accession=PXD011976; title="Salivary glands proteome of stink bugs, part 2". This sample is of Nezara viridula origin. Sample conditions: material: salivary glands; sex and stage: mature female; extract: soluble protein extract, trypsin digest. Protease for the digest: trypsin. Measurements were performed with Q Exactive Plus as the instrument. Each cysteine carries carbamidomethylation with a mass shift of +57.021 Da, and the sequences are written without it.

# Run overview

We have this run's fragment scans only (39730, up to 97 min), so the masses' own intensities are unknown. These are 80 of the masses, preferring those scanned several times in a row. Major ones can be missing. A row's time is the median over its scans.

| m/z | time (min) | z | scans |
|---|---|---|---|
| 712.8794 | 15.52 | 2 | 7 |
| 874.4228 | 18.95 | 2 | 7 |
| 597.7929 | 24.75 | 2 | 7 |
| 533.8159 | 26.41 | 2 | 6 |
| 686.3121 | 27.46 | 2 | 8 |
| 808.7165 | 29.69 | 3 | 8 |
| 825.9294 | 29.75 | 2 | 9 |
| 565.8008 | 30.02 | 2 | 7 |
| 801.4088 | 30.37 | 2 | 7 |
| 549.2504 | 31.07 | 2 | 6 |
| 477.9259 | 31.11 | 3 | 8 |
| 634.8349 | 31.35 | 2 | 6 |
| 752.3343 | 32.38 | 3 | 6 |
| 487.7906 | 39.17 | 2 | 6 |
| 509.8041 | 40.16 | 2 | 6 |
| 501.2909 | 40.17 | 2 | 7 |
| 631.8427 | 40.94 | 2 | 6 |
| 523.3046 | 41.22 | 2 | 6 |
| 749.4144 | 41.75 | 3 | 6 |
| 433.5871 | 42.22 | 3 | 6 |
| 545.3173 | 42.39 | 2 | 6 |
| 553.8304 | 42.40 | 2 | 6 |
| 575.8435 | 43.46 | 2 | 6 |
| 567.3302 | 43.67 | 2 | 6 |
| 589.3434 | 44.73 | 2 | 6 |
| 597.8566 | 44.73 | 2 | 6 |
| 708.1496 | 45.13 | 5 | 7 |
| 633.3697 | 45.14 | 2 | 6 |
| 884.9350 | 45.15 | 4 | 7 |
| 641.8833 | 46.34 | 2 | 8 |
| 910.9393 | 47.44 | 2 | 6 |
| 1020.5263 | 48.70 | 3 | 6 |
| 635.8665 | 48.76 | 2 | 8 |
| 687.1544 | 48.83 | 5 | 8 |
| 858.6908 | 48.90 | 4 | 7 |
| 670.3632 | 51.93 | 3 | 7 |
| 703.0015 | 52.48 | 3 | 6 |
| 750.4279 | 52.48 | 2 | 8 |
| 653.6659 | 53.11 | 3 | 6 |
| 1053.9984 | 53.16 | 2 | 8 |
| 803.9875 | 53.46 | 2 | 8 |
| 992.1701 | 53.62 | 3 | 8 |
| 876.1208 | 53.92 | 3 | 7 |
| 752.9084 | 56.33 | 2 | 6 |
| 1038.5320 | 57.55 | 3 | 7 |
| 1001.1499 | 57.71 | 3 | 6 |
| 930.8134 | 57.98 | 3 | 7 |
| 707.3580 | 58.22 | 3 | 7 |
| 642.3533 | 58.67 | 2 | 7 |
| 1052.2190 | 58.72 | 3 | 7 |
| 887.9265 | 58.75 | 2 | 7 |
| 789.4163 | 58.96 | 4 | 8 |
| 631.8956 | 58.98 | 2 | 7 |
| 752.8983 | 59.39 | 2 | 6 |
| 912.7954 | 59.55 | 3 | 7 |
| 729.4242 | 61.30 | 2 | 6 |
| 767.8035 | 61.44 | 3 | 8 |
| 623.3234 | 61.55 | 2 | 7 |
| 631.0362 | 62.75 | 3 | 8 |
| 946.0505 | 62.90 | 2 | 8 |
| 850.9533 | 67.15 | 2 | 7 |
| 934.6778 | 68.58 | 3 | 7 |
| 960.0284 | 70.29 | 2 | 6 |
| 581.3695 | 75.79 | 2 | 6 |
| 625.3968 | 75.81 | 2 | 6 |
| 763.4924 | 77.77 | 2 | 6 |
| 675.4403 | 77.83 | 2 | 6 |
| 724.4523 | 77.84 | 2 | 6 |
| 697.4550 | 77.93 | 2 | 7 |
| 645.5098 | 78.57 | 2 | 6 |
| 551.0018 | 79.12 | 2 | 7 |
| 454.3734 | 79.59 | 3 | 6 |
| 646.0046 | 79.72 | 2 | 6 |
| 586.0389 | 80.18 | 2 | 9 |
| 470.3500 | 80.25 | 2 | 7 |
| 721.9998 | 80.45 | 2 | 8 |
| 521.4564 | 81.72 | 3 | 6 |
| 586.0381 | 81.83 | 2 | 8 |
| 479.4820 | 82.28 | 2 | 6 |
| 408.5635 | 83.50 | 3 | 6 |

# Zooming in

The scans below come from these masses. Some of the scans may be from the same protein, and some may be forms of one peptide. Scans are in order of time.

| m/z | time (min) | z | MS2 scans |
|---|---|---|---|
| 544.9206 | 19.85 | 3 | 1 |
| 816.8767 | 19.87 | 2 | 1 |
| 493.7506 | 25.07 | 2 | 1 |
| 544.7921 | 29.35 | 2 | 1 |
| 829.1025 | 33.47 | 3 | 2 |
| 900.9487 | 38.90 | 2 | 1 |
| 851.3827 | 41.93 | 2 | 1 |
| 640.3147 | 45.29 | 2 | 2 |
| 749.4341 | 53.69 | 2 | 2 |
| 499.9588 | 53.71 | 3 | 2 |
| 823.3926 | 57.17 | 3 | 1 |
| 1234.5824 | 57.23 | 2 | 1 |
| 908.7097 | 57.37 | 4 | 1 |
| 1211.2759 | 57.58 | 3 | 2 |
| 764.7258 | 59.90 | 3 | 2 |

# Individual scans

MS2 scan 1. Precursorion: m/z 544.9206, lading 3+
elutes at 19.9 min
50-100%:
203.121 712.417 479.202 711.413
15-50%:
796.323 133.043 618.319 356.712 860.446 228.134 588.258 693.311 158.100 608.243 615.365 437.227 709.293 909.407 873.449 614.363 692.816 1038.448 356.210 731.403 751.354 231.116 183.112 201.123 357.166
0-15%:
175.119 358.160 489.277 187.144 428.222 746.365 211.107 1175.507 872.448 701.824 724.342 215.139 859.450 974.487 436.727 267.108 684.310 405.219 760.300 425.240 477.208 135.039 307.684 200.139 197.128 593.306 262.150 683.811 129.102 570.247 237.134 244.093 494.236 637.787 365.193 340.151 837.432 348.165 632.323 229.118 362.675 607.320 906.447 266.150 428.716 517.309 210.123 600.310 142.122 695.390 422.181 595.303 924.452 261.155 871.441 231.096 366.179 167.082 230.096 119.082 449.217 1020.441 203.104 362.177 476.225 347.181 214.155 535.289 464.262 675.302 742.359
Peaks accounted for:
175.12,y1
262.15,y2
422.18,y3
479.20,y4
608.24,y5
709.29,y6
796.32,y7
909.41,y8
1038.45,y9
1175.51,y10
588.26,y10²⁺
637.79,y11²⁺
701.82,y12²⁺
751.35,y13²⁺
231.12,b2
595.30,b5
724.34,b6
362.68,b6²⁺
837.43,b7
924.45,b8
231.10,y4-H2O²⁺
1020.44,y9-H2O
692.82,y12-H2O²⁺
693.31,y12-NH3²⁺
906.45,b8-H2O
203.12,a2
348.17,internal VHE-H2O
365.19,internal QVH
366.18,internal VHE
464.26,internal VQVH
494.24,internal QVHE
133.04,imm. C(cam)
Best candidate: MVQVHELSTEGCSR (confidence 0.99)
Protein: Protein transport protein SEC23 (NEZAVI_LOCUS3191, A0A9P0E633)

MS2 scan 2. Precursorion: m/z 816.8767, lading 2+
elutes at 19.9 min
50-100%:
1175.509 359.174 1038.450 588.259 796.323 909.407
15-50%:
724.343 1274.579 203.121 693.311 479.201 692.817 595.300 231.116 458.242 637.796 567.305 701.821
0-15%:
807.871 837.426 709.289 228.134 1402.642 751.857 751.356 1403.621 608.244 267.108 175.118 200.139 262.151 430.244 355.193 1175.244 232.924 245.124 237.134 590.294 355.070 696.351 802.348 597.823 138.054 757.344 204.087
Same neutral mass as scan 1, at another charge and at about the same time. The peaks in common include scan 1's y7, y8, y9, y10, y10²⁺, y11²⁺, y12²⁺ and y13²⁺.
Peaks accounted for:
175.12,y1
262.15,y2
479.20,y4
608.24,y5
709.29,y6
796.32,y7
909.41,y8
1038.45,y9
1175.51,y10
588.26,y10²⁺
1274.58,y11
637.80,y11²⁺
1402.64,y12
701.82,y12²⁺
751.36,y13²⁺
231.12,b2
359.17,b3
458.24,b4
595.30,b5
724.34,b6
837.43,b7
245.12,y2-NH3
692.82,y12-H2O²⁺
693.31,y12-NH3²⁺
203.12,a2
430.24,a4
567.31,a5
696.35,a6
807.87,precursor-H2O²⁺
200.14,internal VQ-CO
228.13,internal VQ
237.13,internal VH
267.11,internal HE
751.86,y13²⁺+i
Best candidate: MVQVHELSTEGCSR (confidence 0.99)
Protein: Protein transport protein SEC23 (NEZAVI_LOCUS3191, A0A9P0E633)

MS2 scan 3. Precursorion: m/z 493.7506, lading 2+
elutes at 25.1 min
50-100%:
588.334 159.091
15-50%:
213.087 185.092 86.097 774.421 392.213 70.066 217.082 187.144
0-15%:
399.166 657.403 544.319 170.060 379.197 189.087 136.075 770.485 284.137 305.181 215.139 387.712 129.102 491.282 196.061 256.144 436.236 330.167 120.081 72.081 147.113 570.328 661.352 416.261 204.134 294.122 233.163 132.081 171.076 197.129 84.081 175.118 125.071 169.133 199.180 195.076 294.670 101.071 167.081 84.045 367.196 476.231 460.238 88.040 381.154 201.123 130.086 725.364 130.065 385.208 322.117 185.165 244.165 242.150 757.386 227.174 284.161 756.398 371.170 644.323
Peaks accounted for:
147.11,y1
204.13,y2
305.18,y3
392.21,y4
491.28,y5
588.33,y6
294.67,y6²⁺
387.71,y7²⁺
436.24,y8²⁺
213.09,b2
399.17,b3
129.10,y1-H2O
130.09,y1-NH3
570.33,y6-H2O
756.40,y7-H2O
757.39,y7-NH3
379.20,y7-NH3²⁺
195.08,b2-H2O
381.15,b3-H2O
88.04,a1
185.09,a2
371.17,a3
169.13,internal PV-CO
171.08,internal ST-H2O
189.09,internal ST
197.13,internal PV
256.14,internal PW-CO
284.14,internal PW
284.16,internal PVS
385.21,internal PVST
70.07,imm. P
72.08,imm. V
84.08,imm. K-NH3
159.09,imm. W
Best candidate: DPWPVSTGK (confidence 0.99)
Protein: Protein transport protein SEC23 (NEZAVI_LOCUS3191, A0A9P0E633)

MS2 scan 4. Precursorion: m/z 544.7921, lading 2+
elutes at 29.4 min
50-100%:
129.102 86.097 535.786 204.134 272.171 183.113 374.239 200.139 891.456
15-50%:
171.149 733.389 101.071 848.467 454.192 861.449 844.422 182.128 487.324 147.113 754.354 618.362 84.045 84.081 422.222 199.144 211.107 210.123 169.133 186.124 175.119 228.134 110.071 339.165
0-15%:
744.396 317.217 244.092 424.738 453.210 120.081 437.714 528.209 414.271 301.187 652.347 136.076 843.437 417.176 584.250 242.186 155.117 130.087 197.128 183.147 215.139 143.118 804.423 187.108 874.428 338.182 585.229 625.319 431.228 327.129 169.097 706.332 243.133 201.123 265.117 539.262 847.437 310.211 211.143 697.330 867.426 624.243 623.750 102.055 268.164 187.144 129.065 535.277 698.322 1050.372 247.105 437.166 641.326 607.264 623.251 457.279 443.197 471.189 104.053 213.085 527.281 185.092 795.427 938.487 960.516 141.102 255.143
Peaks accounted for:
147.11,y1
204.13,y2
317.22,y3
374.24,y4
487.32,y5
618.36,y6
733.39,y7
861.45,y8
431.23,y8²⁺
960.52,y9
228.13,b2
129.10,y1-H2O
130.09,y1-NH3
186.12,y2-H2O
187.11,y2-NH3
843.44,y8-H2O
844.42,y8-NH3
422.22,y8-H2O²⁺
210.12,b2-H2O
211.11,b2-NH3
338.18,b3-H2O
339.17,b3-NH3
453.21,b4-H2O
454.19,b4-NH3
584.25,b5-H2O
585.23,b5-NH3
697.33,b6-H2O
698.32,b6-NH3
754.35,b7-H2O
101.07,a1
200.14,a2
535.79,precursor-H2O²⁺
244.09,internal QD
84.05,imm. Q-NH3
84.08,imm. K-NH3
86.10,imm. L/I
104.05,imm. M
Best candidate: QVQDMLGIGK (confidence 0.99)
Protein: Protein transport protein SEC23 (NEZAVI_LOCUS3191, A0A9P0E633)

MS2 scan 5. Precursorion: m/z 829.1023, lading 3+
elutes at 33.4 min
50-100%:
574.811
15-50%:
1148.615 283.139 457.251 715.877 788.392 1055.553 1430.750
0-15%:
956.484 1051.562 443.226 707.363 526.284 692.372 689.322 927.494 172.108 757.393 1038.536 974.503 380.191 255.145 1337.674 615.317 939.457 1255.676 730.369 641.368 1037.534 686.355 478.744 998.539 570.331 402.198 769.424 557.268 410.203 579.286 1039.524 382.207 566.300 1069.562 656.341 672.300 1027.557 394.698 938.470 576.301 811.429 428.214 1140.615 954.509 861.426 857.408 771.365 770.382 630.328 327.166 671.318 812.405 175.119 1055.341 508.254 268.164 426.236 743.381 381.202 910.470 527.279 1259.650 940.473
Peaks accounted for:
175.12,y1
457.25,y4
570.33,y5
641.37,y6
769.42,y7
954.51,y9
1051.56,y10
526.28,y10²⁺
1148.62,y11
574.81,y11²⁺
1430.75,y14
715.88,y14²⁺
426.24,b5
527.28,b6
788.39,b8
956.48,b10
1055.55,b11
1337.67,b14
566.30,y11-NH3²⁺
1259.65,y12-NH3
630.33,y12-NH3²⁺
707.36,y14-NH3²⁺
656.34,b7-H2O
770.38,b8-H2O
771.37,b8-NH3
938.47,b10-H2O
939.46,b10-NH3
1037.53,b11-H2O
1038.54,b11-NH3
1027.56,a11
268.16,internal PAV
283.14,internal NPA
327.17,internal PSAA
380.19,internal PGQP
382.21,internal NPAV
428.21,internal PSAAT
579.29,internal PPGQQA
Best candidate: VPSAATFNPAVPGQPPGQQALPANR (confidence 0.98)
Protein: Protein transport protein SEC23 (NEZAVI_LOCUS3191, A0A9P0E633)

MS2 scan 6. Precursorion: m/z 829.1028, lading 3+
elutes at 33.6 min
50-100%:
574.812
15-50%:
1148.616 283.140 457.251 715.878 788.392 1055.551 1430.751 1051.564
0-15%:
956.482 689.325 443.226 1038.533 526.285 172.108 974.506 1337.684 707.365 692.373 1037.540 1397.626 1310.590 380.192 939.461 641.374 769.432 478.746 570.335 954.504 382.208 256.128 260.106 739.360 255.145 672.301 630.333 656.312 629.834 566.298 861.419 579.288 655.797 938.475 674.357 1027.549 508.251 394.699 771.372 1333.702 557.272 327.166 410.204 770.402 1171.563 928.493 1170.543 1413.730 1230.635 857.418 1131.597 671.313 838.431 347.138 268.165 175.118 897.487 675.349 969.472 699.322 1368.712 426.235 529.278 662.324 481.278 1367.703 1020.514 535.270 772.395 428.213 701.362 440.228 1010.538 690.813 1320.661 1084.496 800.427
Same precursor as scan 5 and at about the same time. The peaks in common include scan 5's y7, y9, y10, y10²⁺, y11, y11²⁺, y14 and y14²⁺.
Peaks accounted for:
175.12,y1
457.25,y4
570.34,y5
641.37,y6
769.43,y7
897.49,y8
954.50,y9
1051.56,y10
526.29,y10²⁺
1148.62,y11
574.81,y11²⁺
1333.70,y13
1430.75,y14
715.88,y14²⁺
426.24,b5
674.36,b7
788.39,b8
956.48,b10
1055.55,b11
1337.68,b14
440.23,y4-NH3
1131.60,y11-NH3
566.30,y11-NH3²⁺
630.33,y12-NH3²⁺
1413.73,y14-NH3
707.37,y14-NH3²⁺
771.37,b8-NH3
938.48,b10-H2O
939.46,b10-NH3
1037.54,b11-H2O
1038.53,b11-NH3
1320.66,b14-NH3
928.49,a10
1027.55,a11
256.13,internal PSA
268.17,internal PAV
283.14,internal NPA
327.17,internal PSAA
380.19,internal PGQP
382.21,internal NPAV
428.21,internal PSAAT
508.25,internal PPGQQ
579.29,internal PPGQQA
Best candidate: VPSAATFNPAVPGQPPGQQALPANR (confidence 0.98)
Protein: Protein transport protein SEC23 (NEZAVI_LOCUS3191, A0A9P0E633)
Further peaks fit a co-eluting peptide: VCSPEDMVGFTESAK (2+, m/z 828.86): b2 260.11, b3 347.14, y5 535.27, y7 739.36, y8 838.43, y9 969.47, y10 1084.50, y12 1310.59, y13 1397.63

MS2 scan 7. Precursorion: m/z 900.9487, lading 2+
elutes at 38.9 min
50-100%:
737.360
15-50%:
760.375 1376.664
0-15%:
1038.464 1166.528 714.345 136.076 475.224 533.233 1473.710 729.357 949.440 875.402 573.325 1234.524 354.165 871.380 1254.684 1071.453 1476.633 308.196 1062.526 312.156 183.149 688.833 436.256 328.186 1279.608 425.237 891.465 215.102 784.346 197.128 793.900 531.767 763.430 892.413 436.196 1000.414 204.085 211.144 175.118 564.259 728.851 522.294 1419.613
Peaks accounted for:
175.12,y1
436.20,y3
564.26,y4
760.38,y6
875.40,y7
1038.46,y8
1166.53,y9
1279.61,y10
1376.66,y11
688.83,y11²⁺
1473.71,y12
737.36,y12²⁺
793.90,y13²⁺
215.10,b2
328.19,b3
425.24,b4
522.29,b5
763.43,b7
728.85,y12-NH3²⁺
183.15,internal LP-CO
197.13,internal PV
211.14,internal LP
308.20,internal LPP
312.16,internal DPV
436.26,internal PPIQ
714.35,internal PPIQYD
136.08,imm. Y
Best candidate: VDLPPIQYDPVQCTR (confidence 0.99)
Protein: Protein transport protein SEC23 (NEZAVI_LOCUS3191, A0A9P0E633)

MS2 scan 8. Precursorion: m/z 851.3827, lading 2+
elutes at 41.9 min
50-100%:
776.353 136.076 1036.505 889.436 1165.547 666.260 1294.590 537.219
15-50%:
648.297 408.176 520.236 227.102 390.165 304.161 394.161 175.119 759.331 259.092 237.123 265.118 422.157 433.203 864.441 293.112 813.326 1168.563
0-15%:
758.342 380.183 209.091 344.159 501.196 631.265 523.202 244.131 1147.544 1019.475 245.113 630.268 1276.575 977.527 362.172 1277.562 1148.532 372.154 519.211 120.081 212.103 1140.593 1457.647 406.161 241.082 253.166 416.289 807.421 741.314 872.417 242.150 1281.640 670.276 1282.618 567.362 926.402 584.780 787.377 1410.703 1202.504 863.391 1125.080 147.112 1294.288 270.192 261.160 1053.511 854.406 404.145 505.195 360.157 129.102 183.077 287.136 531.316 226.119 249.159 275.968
Peaks accounted for:
175.12,y1
304.16,y2
433.20,y3
520.24,y4
648.30,y5
776.35,y6
889.44,y7
1036.51,y8
1165.55,y9
1294.59,y10
1457.65,y11
245.11,b2
408.18,b3
537.22,b4
666.26,b5
813.33,b6
287.14,y2-NH3
631.27,y5-NH3
758.34,y6-H2O
759.33,y6-NH3
872.42,y7-NH3
1019.48,y8-NH3
1147.54,y9-H2O
1276.58,y10-H2O
1277.56,y10-NH3
227.10,b2-H2O
390.17,b3-H2O
519.21,b4-H2O
380.18,a3
237.12,internal TY-CO
241.08,internal EE-H2O
242.15,internal IQ
259.09,internal EE
261.16,internal FI
265.12,internal TY
293.11,internal YE
344.16,internal QQS
394.16,internal TYE
404.15,internal YEE-H2O
406.16,internal EEF
422.16,internal YEE
523.20,internal TYEE
120.08,imm. F
136.08,imm. Y
Best candidate: [Acetyl]-TTYEEFIQQSEER (confidence 0.99)
Protein: Protein transport protein SEC23 (NEZAVI_LOCUS3191, A0A9P0E633)

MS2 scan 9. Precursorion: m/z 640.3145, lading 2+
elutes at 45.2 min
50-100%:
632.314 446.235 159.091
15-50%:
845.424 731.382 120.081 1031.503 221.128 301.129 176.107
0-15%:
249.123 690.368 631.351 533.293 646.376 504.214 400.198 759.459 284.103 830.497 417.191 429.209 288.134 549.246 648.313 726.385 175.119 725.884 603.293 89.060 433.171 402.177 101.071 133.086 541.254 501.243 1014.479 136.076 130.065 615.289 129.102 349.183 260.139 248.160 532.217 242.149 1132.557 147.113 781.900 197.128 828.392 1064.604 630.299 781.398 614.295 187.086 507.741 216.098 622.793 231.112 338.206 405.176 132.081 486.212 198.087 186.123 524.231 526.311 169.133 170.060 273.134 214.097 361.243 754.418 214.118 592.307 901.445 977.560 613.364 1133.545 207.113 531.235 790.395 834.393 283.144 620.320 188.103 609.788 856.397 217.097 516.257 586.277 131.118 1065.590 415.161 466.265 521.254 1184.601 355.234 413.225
Peaks accounted for:
175.12,y1
349.18,y3
446.24,y4
632.31,y5
731.38,y6
845.42,y7
1031.50,y8
516.26,y8²⁺
1132.56,y9
249.12,b2
549.25,b4
648.31,b5
834.39,b6
429.21,y4-NH3
615.29,y5-NH3
828.39,y7-NH3
1014.48,y8-NH3
507.74,y8-NH3²⁺
231.11,b2-H2O
417.19,b3-H2O
531.24,b4-H2O
532.22,b4-NH3
630.30,b5-H2O
221.13,a2
521.25,a4
620.32,a5
186.12,internal NV-CO
214.12,internal NV
260.14,internal TW-CO
273.13,internal WN-CO
288.13,internal TW
301.13,internal WN
400.20,internal WNV
402.18,internal TWN
501.24,internal TWNV
586.28,internal WNVW
120.08,imm. F
159.09,imm. W
Best candidate: FTWNVWPSSR (confidence 0.99)
Protein: Protein transport protein SEC23 (NEZAVI_LOCUS3191, A0A9P0E633)

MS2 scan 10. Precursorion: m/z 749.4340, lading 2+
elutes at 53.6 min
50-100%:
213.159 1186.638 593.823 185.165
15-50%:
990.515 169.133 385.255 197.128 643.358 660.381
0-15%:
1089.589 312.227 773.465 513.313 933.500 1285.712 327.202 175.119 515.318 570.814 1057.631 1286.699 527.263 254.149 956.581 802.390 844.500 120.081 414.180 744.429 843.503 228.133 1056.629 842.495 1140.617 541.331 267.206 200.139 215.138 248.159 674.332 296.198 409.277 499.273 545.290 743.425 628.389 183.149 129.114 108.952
Peaks accounted for:
175.12,y1
385.26,y3
513.31,y4
660.38,y5
773.47,y6
933.50,y7
990.52,y8
1089.59,y9
545.29,y9²⁺
1186.64,y10
593.82,y10²⁺
1285.71,y11
643.36,y11²⁺
213.16,b2
312.23,b3
409.28,b4
185.17,a2
169.13,internal VP-CO
197.13,internal VP
254.15,internal PVG
296.20,internal VVP
414.18,internal PVGC
527.26,internal PVGCL
674.33,internal PVGCLF
120.08,imm. F
129.11,imm. R
Best candidate: LVVPVGCLFQPLR (confidence 0.99)
Protein: Protein transport protein SEC23 (NEZAVI_LOCUS3191, A0A9P0E633)
Further peaks fit a co-eluting peptide: VLNLTLVDLPGITK (2+, m/z 748.46): y2 248.16, b3 327.20, y5 515.32, b5 541.33, y7 743.43, y8 842.50, y10 1056.63

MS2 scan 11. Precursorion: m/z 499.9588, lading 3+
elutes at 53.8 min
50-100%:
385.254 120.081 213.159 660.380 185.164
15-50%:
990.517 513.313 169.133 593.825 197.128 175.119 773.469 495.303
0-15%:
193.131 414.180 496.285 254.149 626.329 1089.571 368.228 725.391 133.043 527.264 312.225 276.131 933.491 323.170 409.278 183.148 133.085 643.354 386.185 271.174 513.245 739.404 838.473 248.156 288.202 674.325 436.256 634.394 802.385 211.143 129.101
Same neutral mass as scan 10, at another charge and at about the same time. Shared peaks include that scan's y4, y5, y6, y7, y8, y9, y10²⁺ and y11²⁺.
Peaks accounted for:
175.12,y1
288.20,y2
385.25,y3
193.13,y3²⁺
513.31,y4
660.38,y5
773.47,y6
933.49,y7
990.52,y8
1089.57,y9
593.83,y10²⁺
643.35,y11²⁺
213.16,b2
312.23,b3
409.28,b4
725.39,b7
838.47,b8
271.17,y2-NH3
368.23,y3-NH3
495.30,y4-H2O
496.29,y4-NH3
185.16,a2
169.13,internal VP-CO
183.15,internal PL-CO
197.13,internal VP
211.14,internal PL
254.15,internal PVG
276.13,internal FQ
414.18,internal PVGC
527.26,internal PVGCL
674.33,internal PVGCLF
120.08,imm. F
133.04,imm. C(cam)
Best candidate: LVVPVGCLFQPLR (confidence 0.99)
Protein: Protein transport protein SEC23 (NEZAVI_LOCUS3191, A0A9P0E633)

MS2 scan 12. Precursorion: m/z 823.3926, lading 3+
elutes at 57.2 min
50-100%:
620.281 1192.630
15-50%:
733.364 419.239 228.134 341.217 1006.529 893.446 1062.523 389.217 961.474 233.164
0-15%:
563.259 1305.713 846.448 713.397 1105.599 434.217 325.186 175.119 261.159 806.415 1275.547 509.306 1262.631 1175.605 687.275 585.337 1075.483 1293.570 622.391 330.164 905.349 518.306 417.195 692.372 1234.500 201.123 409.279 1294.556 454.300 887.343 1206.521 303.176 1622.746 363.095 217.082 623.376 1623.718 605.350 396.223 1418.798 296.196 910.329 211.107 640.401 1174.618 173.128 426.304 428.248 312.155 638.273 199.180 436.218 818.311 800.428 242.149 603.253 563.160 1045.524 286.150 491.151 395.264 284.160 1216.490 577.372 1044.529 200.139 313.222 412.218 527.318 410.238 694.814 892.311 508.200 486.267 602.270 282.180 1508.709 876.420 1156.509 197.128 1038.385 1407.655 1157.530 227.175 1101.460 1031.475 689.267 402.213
Peaks accounted for:
175.12,y1
303.18,y2
434.22,y3
563.26,y4
620.28,y5
733.36,y6
846.45,y7
961.47,y8
1062.52,y9
1175.61,y10
1262.63,y11
1508.71,y13
261.16,b2
389.22,b3
486.27,b4
585.34,b5
713.40,b6
800.43,b7
1075.48,b9
1206.52,b10
286.15,y2-NH3
417.20,y3-NH3
602.27,y5-H2O
603.25,y5-NH3
1031.48,y18-H2O²⁺
1275.55,b11-H2O
233.16,a2
173.13,internal SL-CO
197.13,internal PV
199.18,internal LL-CO
200.14,internal VQ-CO
201.12,internal SL
217.08,internal TD
227.18,internal LL
228.13,internal VQ
242.15,internal IQ
312.16,internal LTD-H2O
325.19,internal QPV
330.16,internal LTD
363.10,internal SCD
412.22,internal PVQS
491.15,internal QSCD
687.28,internal PVQSCD
Best candidate: FIQPVQSCDMSLTDLLGEMQR (confidence 0.99)
Protein: Protein transport protein SEC23 (NEZAVI_LOCUS3191, A0A9P0E633)

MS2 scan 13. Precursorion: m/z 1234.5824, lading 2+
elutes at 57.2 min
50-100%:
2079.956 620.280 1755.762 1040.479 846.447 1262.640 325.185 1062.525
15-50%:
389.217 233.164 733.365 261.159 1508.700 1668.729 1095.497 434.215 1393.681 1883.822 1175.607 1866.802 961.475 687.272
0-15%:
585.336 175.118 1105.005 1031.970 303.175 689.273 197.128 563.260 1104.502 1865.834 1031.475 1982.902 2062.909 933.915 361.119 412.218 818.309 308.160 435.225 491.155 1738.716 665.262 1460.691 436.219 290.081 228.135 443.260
Same neutral mass as scan 12, in a different charge state and at about the same time. Shared peaks include scan 12's y5, y6, y7, y8, y9, y10, y11 and y13.
Peaks accounted for:
175.12,y1
303.18,y2
434.22,y3
563.26,y4
620.28,y5
733.37,y6
846.45,y7
961.48,y8
1062.53,y9
1175.61,y10
1262.64,y11
1393.68,y12
1508.70,y13
1668.73,y14
1755.76,y15
1883.82,y16
1982.90,y17
2079.96,y18
1040.48,y18²⁺
1104.50,y19²⁺
261.16,b2
389.22,b3
585.34,b5
1738.72,y15-NH3
1865.83,y16-H2O
1866.80,y16-NH3
933.92,y16-NH3²⁺
2062.91,y18-NH3
1031.48,y18-H2O²⁺
1031.97,y18-NH3²⁺
1095.50,y19-H2O²⁺
233.16,a2
197.13,internal PV
228.14,internal VQ
325.19,internal QPV
412.22,internal PVQS
491.16,internal QSCD
687.27,internal PVQSCD
1105.01,y19²⁺+i
Best candidate: FIQPVQSCDMSLTDLLGEMQR (confidence 0.99)
Protein: Protein transport protein SEC23 (NEZAVI_LOCUS3191, A0A9P0E633)

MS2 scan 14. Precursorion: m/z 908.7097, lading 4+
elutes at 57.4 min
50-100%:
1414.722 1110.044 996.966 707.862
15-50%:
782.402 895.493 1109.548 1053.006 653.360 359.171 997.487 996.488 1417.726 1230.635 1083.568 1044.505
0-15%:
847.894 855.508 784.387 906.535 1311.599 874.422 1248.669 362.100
Peaks accounted for:
653.36,y5
782.40,y6
895.49,y7
1083.57,y9
1230.64,y10
1414.72,y12
707.86,y12²⁺
359.17,b3
847.89,b15²⁺
1053.01,b19²⁺
1109.55,b20²⁺
1110.04,b20²⁺+i
Best candidate: NPFPPQYAGISEQHQPAELIPSFSTIEYTITR (confidence 0.90)
Protein: Protein transport protein SEC23 (NEZAVI_LOCUS3191, A0A9P0E633)

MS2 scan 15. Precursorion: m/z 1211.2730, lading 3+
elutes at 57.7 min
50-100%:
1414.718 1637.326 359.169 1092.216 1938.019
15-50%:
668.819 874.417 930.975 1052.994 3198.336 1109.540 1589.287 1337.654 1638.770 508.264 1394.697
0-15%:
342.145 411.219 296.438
Same neutral mass as scan 14, in a different charge state and at about the same time. The peaks in common include that scan's b3, b19²⁺, b20²⁺ and y12.
Peaks accounted for:
1414.72,y12
1938.02,y17
1394.70,y25²⁺
1637.33,y29²⁺
359.17,b3
1052.99,b19²⁺
1109.54,b20²⁺
342.15,b3-NH3
411.22,internal PAEL
Best candidate: NPFPPQYAGISEQHQPAELIPSFSTIEYTITR (confidence 0.60)
Protein: Protein transport protein SEC23 (NEZAVI_LOCUS3191, A0A9P0E633), if the peptide is right

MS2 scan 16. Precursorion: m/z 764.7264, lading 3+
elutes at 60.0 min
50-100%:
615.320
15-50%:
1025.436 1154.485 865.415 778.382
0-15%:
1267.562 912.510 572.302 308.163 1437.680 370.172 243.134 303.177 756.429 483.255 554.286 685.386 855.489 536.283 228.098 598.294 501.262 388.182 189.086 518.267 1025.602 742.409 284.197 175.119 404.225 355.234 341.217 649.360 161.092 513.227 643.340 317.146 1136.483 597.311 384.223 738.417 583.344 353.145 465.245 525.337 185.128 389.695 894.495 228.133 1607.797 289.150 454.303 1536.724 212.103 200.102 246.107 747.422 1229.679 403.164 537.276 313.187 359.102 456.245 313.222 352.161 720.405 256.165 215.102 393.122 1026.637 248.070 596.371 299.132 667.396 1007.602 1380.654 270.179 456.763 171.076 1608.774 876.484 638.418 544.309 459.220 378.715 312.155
Peaks accounted for:
175.12,y1
303.18,y3
404.23,y4
518.27,y5
615.32,y6
308.16,y6²⁺
778.38,y7
389.70,y7²⁺
865.42,y8
1025.44,y9
513.23,y9²⁺
1154.49,y10
1267.56,y11
1380.65,y12
1437.68,y13
1607.80,y15
189.09,b2
246.11,b3
317.15,b4
388.18,b5
501.26,b6
572.30,b7
685.39,b8
756.43,b9
855.49,b10
912.51,b11
1025.60,b12
597.31,y6-H2O
598.29,y6-NH3
1136.48,y10-H2O
171.08,b2-H2O
228.10,b3-H2O
299.13,b4-H2O
370.17,b5-H2O
483.26,b6-H2O
554.29,b7-H2O
738.42,b9-H2O
894.50,b11-H2O
161.09,a2
289.15,a4
544.31,a7
185.13,internal AL
200.10,internal GAA
212.10,internal PN
228.13,internal AVG
243.13,internal LE
248.07,internal CS
256.17,internal AAL
270.18,internal VGL
284.20,internal IAV
313.19,internal GAAL
341.22,internal IAVG
355.23,internal AIAV
403.16,internal LEC
Best candidate: STGAALAIAVGLLECSYPNTGAR (confidence 0.99)
Protein: Protein transport protein SEC23 (NEZAVI_LOCUS3191, A0A9P0E633)

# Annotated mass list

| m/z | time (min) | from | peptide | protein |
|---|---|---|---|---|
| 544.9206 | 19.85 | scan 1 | MVQVHELSTEGCSR | Protein transport protein SEC23 (A0A9P0E633) |
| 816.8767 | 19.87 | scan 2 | MVQVHELSTEGCSR | Protein transport protein SEC23 (A0A9P0E633) |
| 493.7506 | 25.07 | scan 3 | DPWPVSTGK | Protein transport protein SEC23 (A0A9P0E633) |
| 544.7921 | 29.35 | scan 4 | QVQDMLGIGK | Protein transport protein SEC23 (A0A9P0E633) |
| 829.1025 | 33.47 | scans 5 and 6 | VPSAATFNPAVPGQPPGQQALPANR | Protein transport protein SEC23 (A0A9P0E633) |
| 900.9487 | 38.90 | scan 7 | VDLPPIQYDPVQCTR | Protein transport protein SEC23 (A0A9P0E633) |
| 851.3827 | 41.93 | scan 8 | [Acetyl]-TTYEEFIQQSEER | Protein transport protein SEC23 (A0A9P0E633) |
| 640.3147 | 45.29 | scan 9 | FTWNVWPSSR | Protein transport protein SEC23 (A0A9P0E633) |
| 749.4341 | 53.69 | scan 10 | LVVPVGCLFQPLR | Protein transport protein SEC23 (A0A9P0E633) |
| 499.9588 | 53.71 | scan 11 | LVVPVGCLFQPLR | Protein transport protein SEC23 (A0A9P0E633) |
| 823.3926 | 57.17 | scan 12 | FIQPVQSCDMSLTDLLGEMQR | Protein transport protein SEC23 (A0A9P0E633) |
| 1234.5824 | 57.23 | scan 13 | FIQPVQSCDMSLTDLLGEMQR | Protein transport protein SEC23 (A0A9P0E633) |
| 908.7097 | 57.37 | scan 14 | NPFPPQYAGISEQHQPAELIPSFSTIEYTITR | Protein transport protein SEC23 (A0A9P0E633) |
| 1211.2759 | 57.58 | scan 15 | NPFPPQYAGISEQHQPAELIPSFSTIEYTITR (uncertain) | Protein transport protein SEC23 (A0A9P0E633), if the peptide is right |
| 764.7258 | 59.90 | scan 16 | STGAALAIAVGLLECSYPNTGAR | Protein transport protein SEC23 (A0A9P0E633) |

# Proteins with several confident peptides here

- Scans 1, 2, 3, 4, 5, 6, 7, 8, 9, 10, 11, 12, 13, 14 and 16: 11 peptides of Protein transport protein SEC23 (NEZAVI_LOCUS3191, A0A9P0E633). These scans cover residues 2-14, 19-28, 34-46, 49-63, 92-123, 172-185, 199-263 and 268-290 of its 770 residues. Scan 15 may belong here too.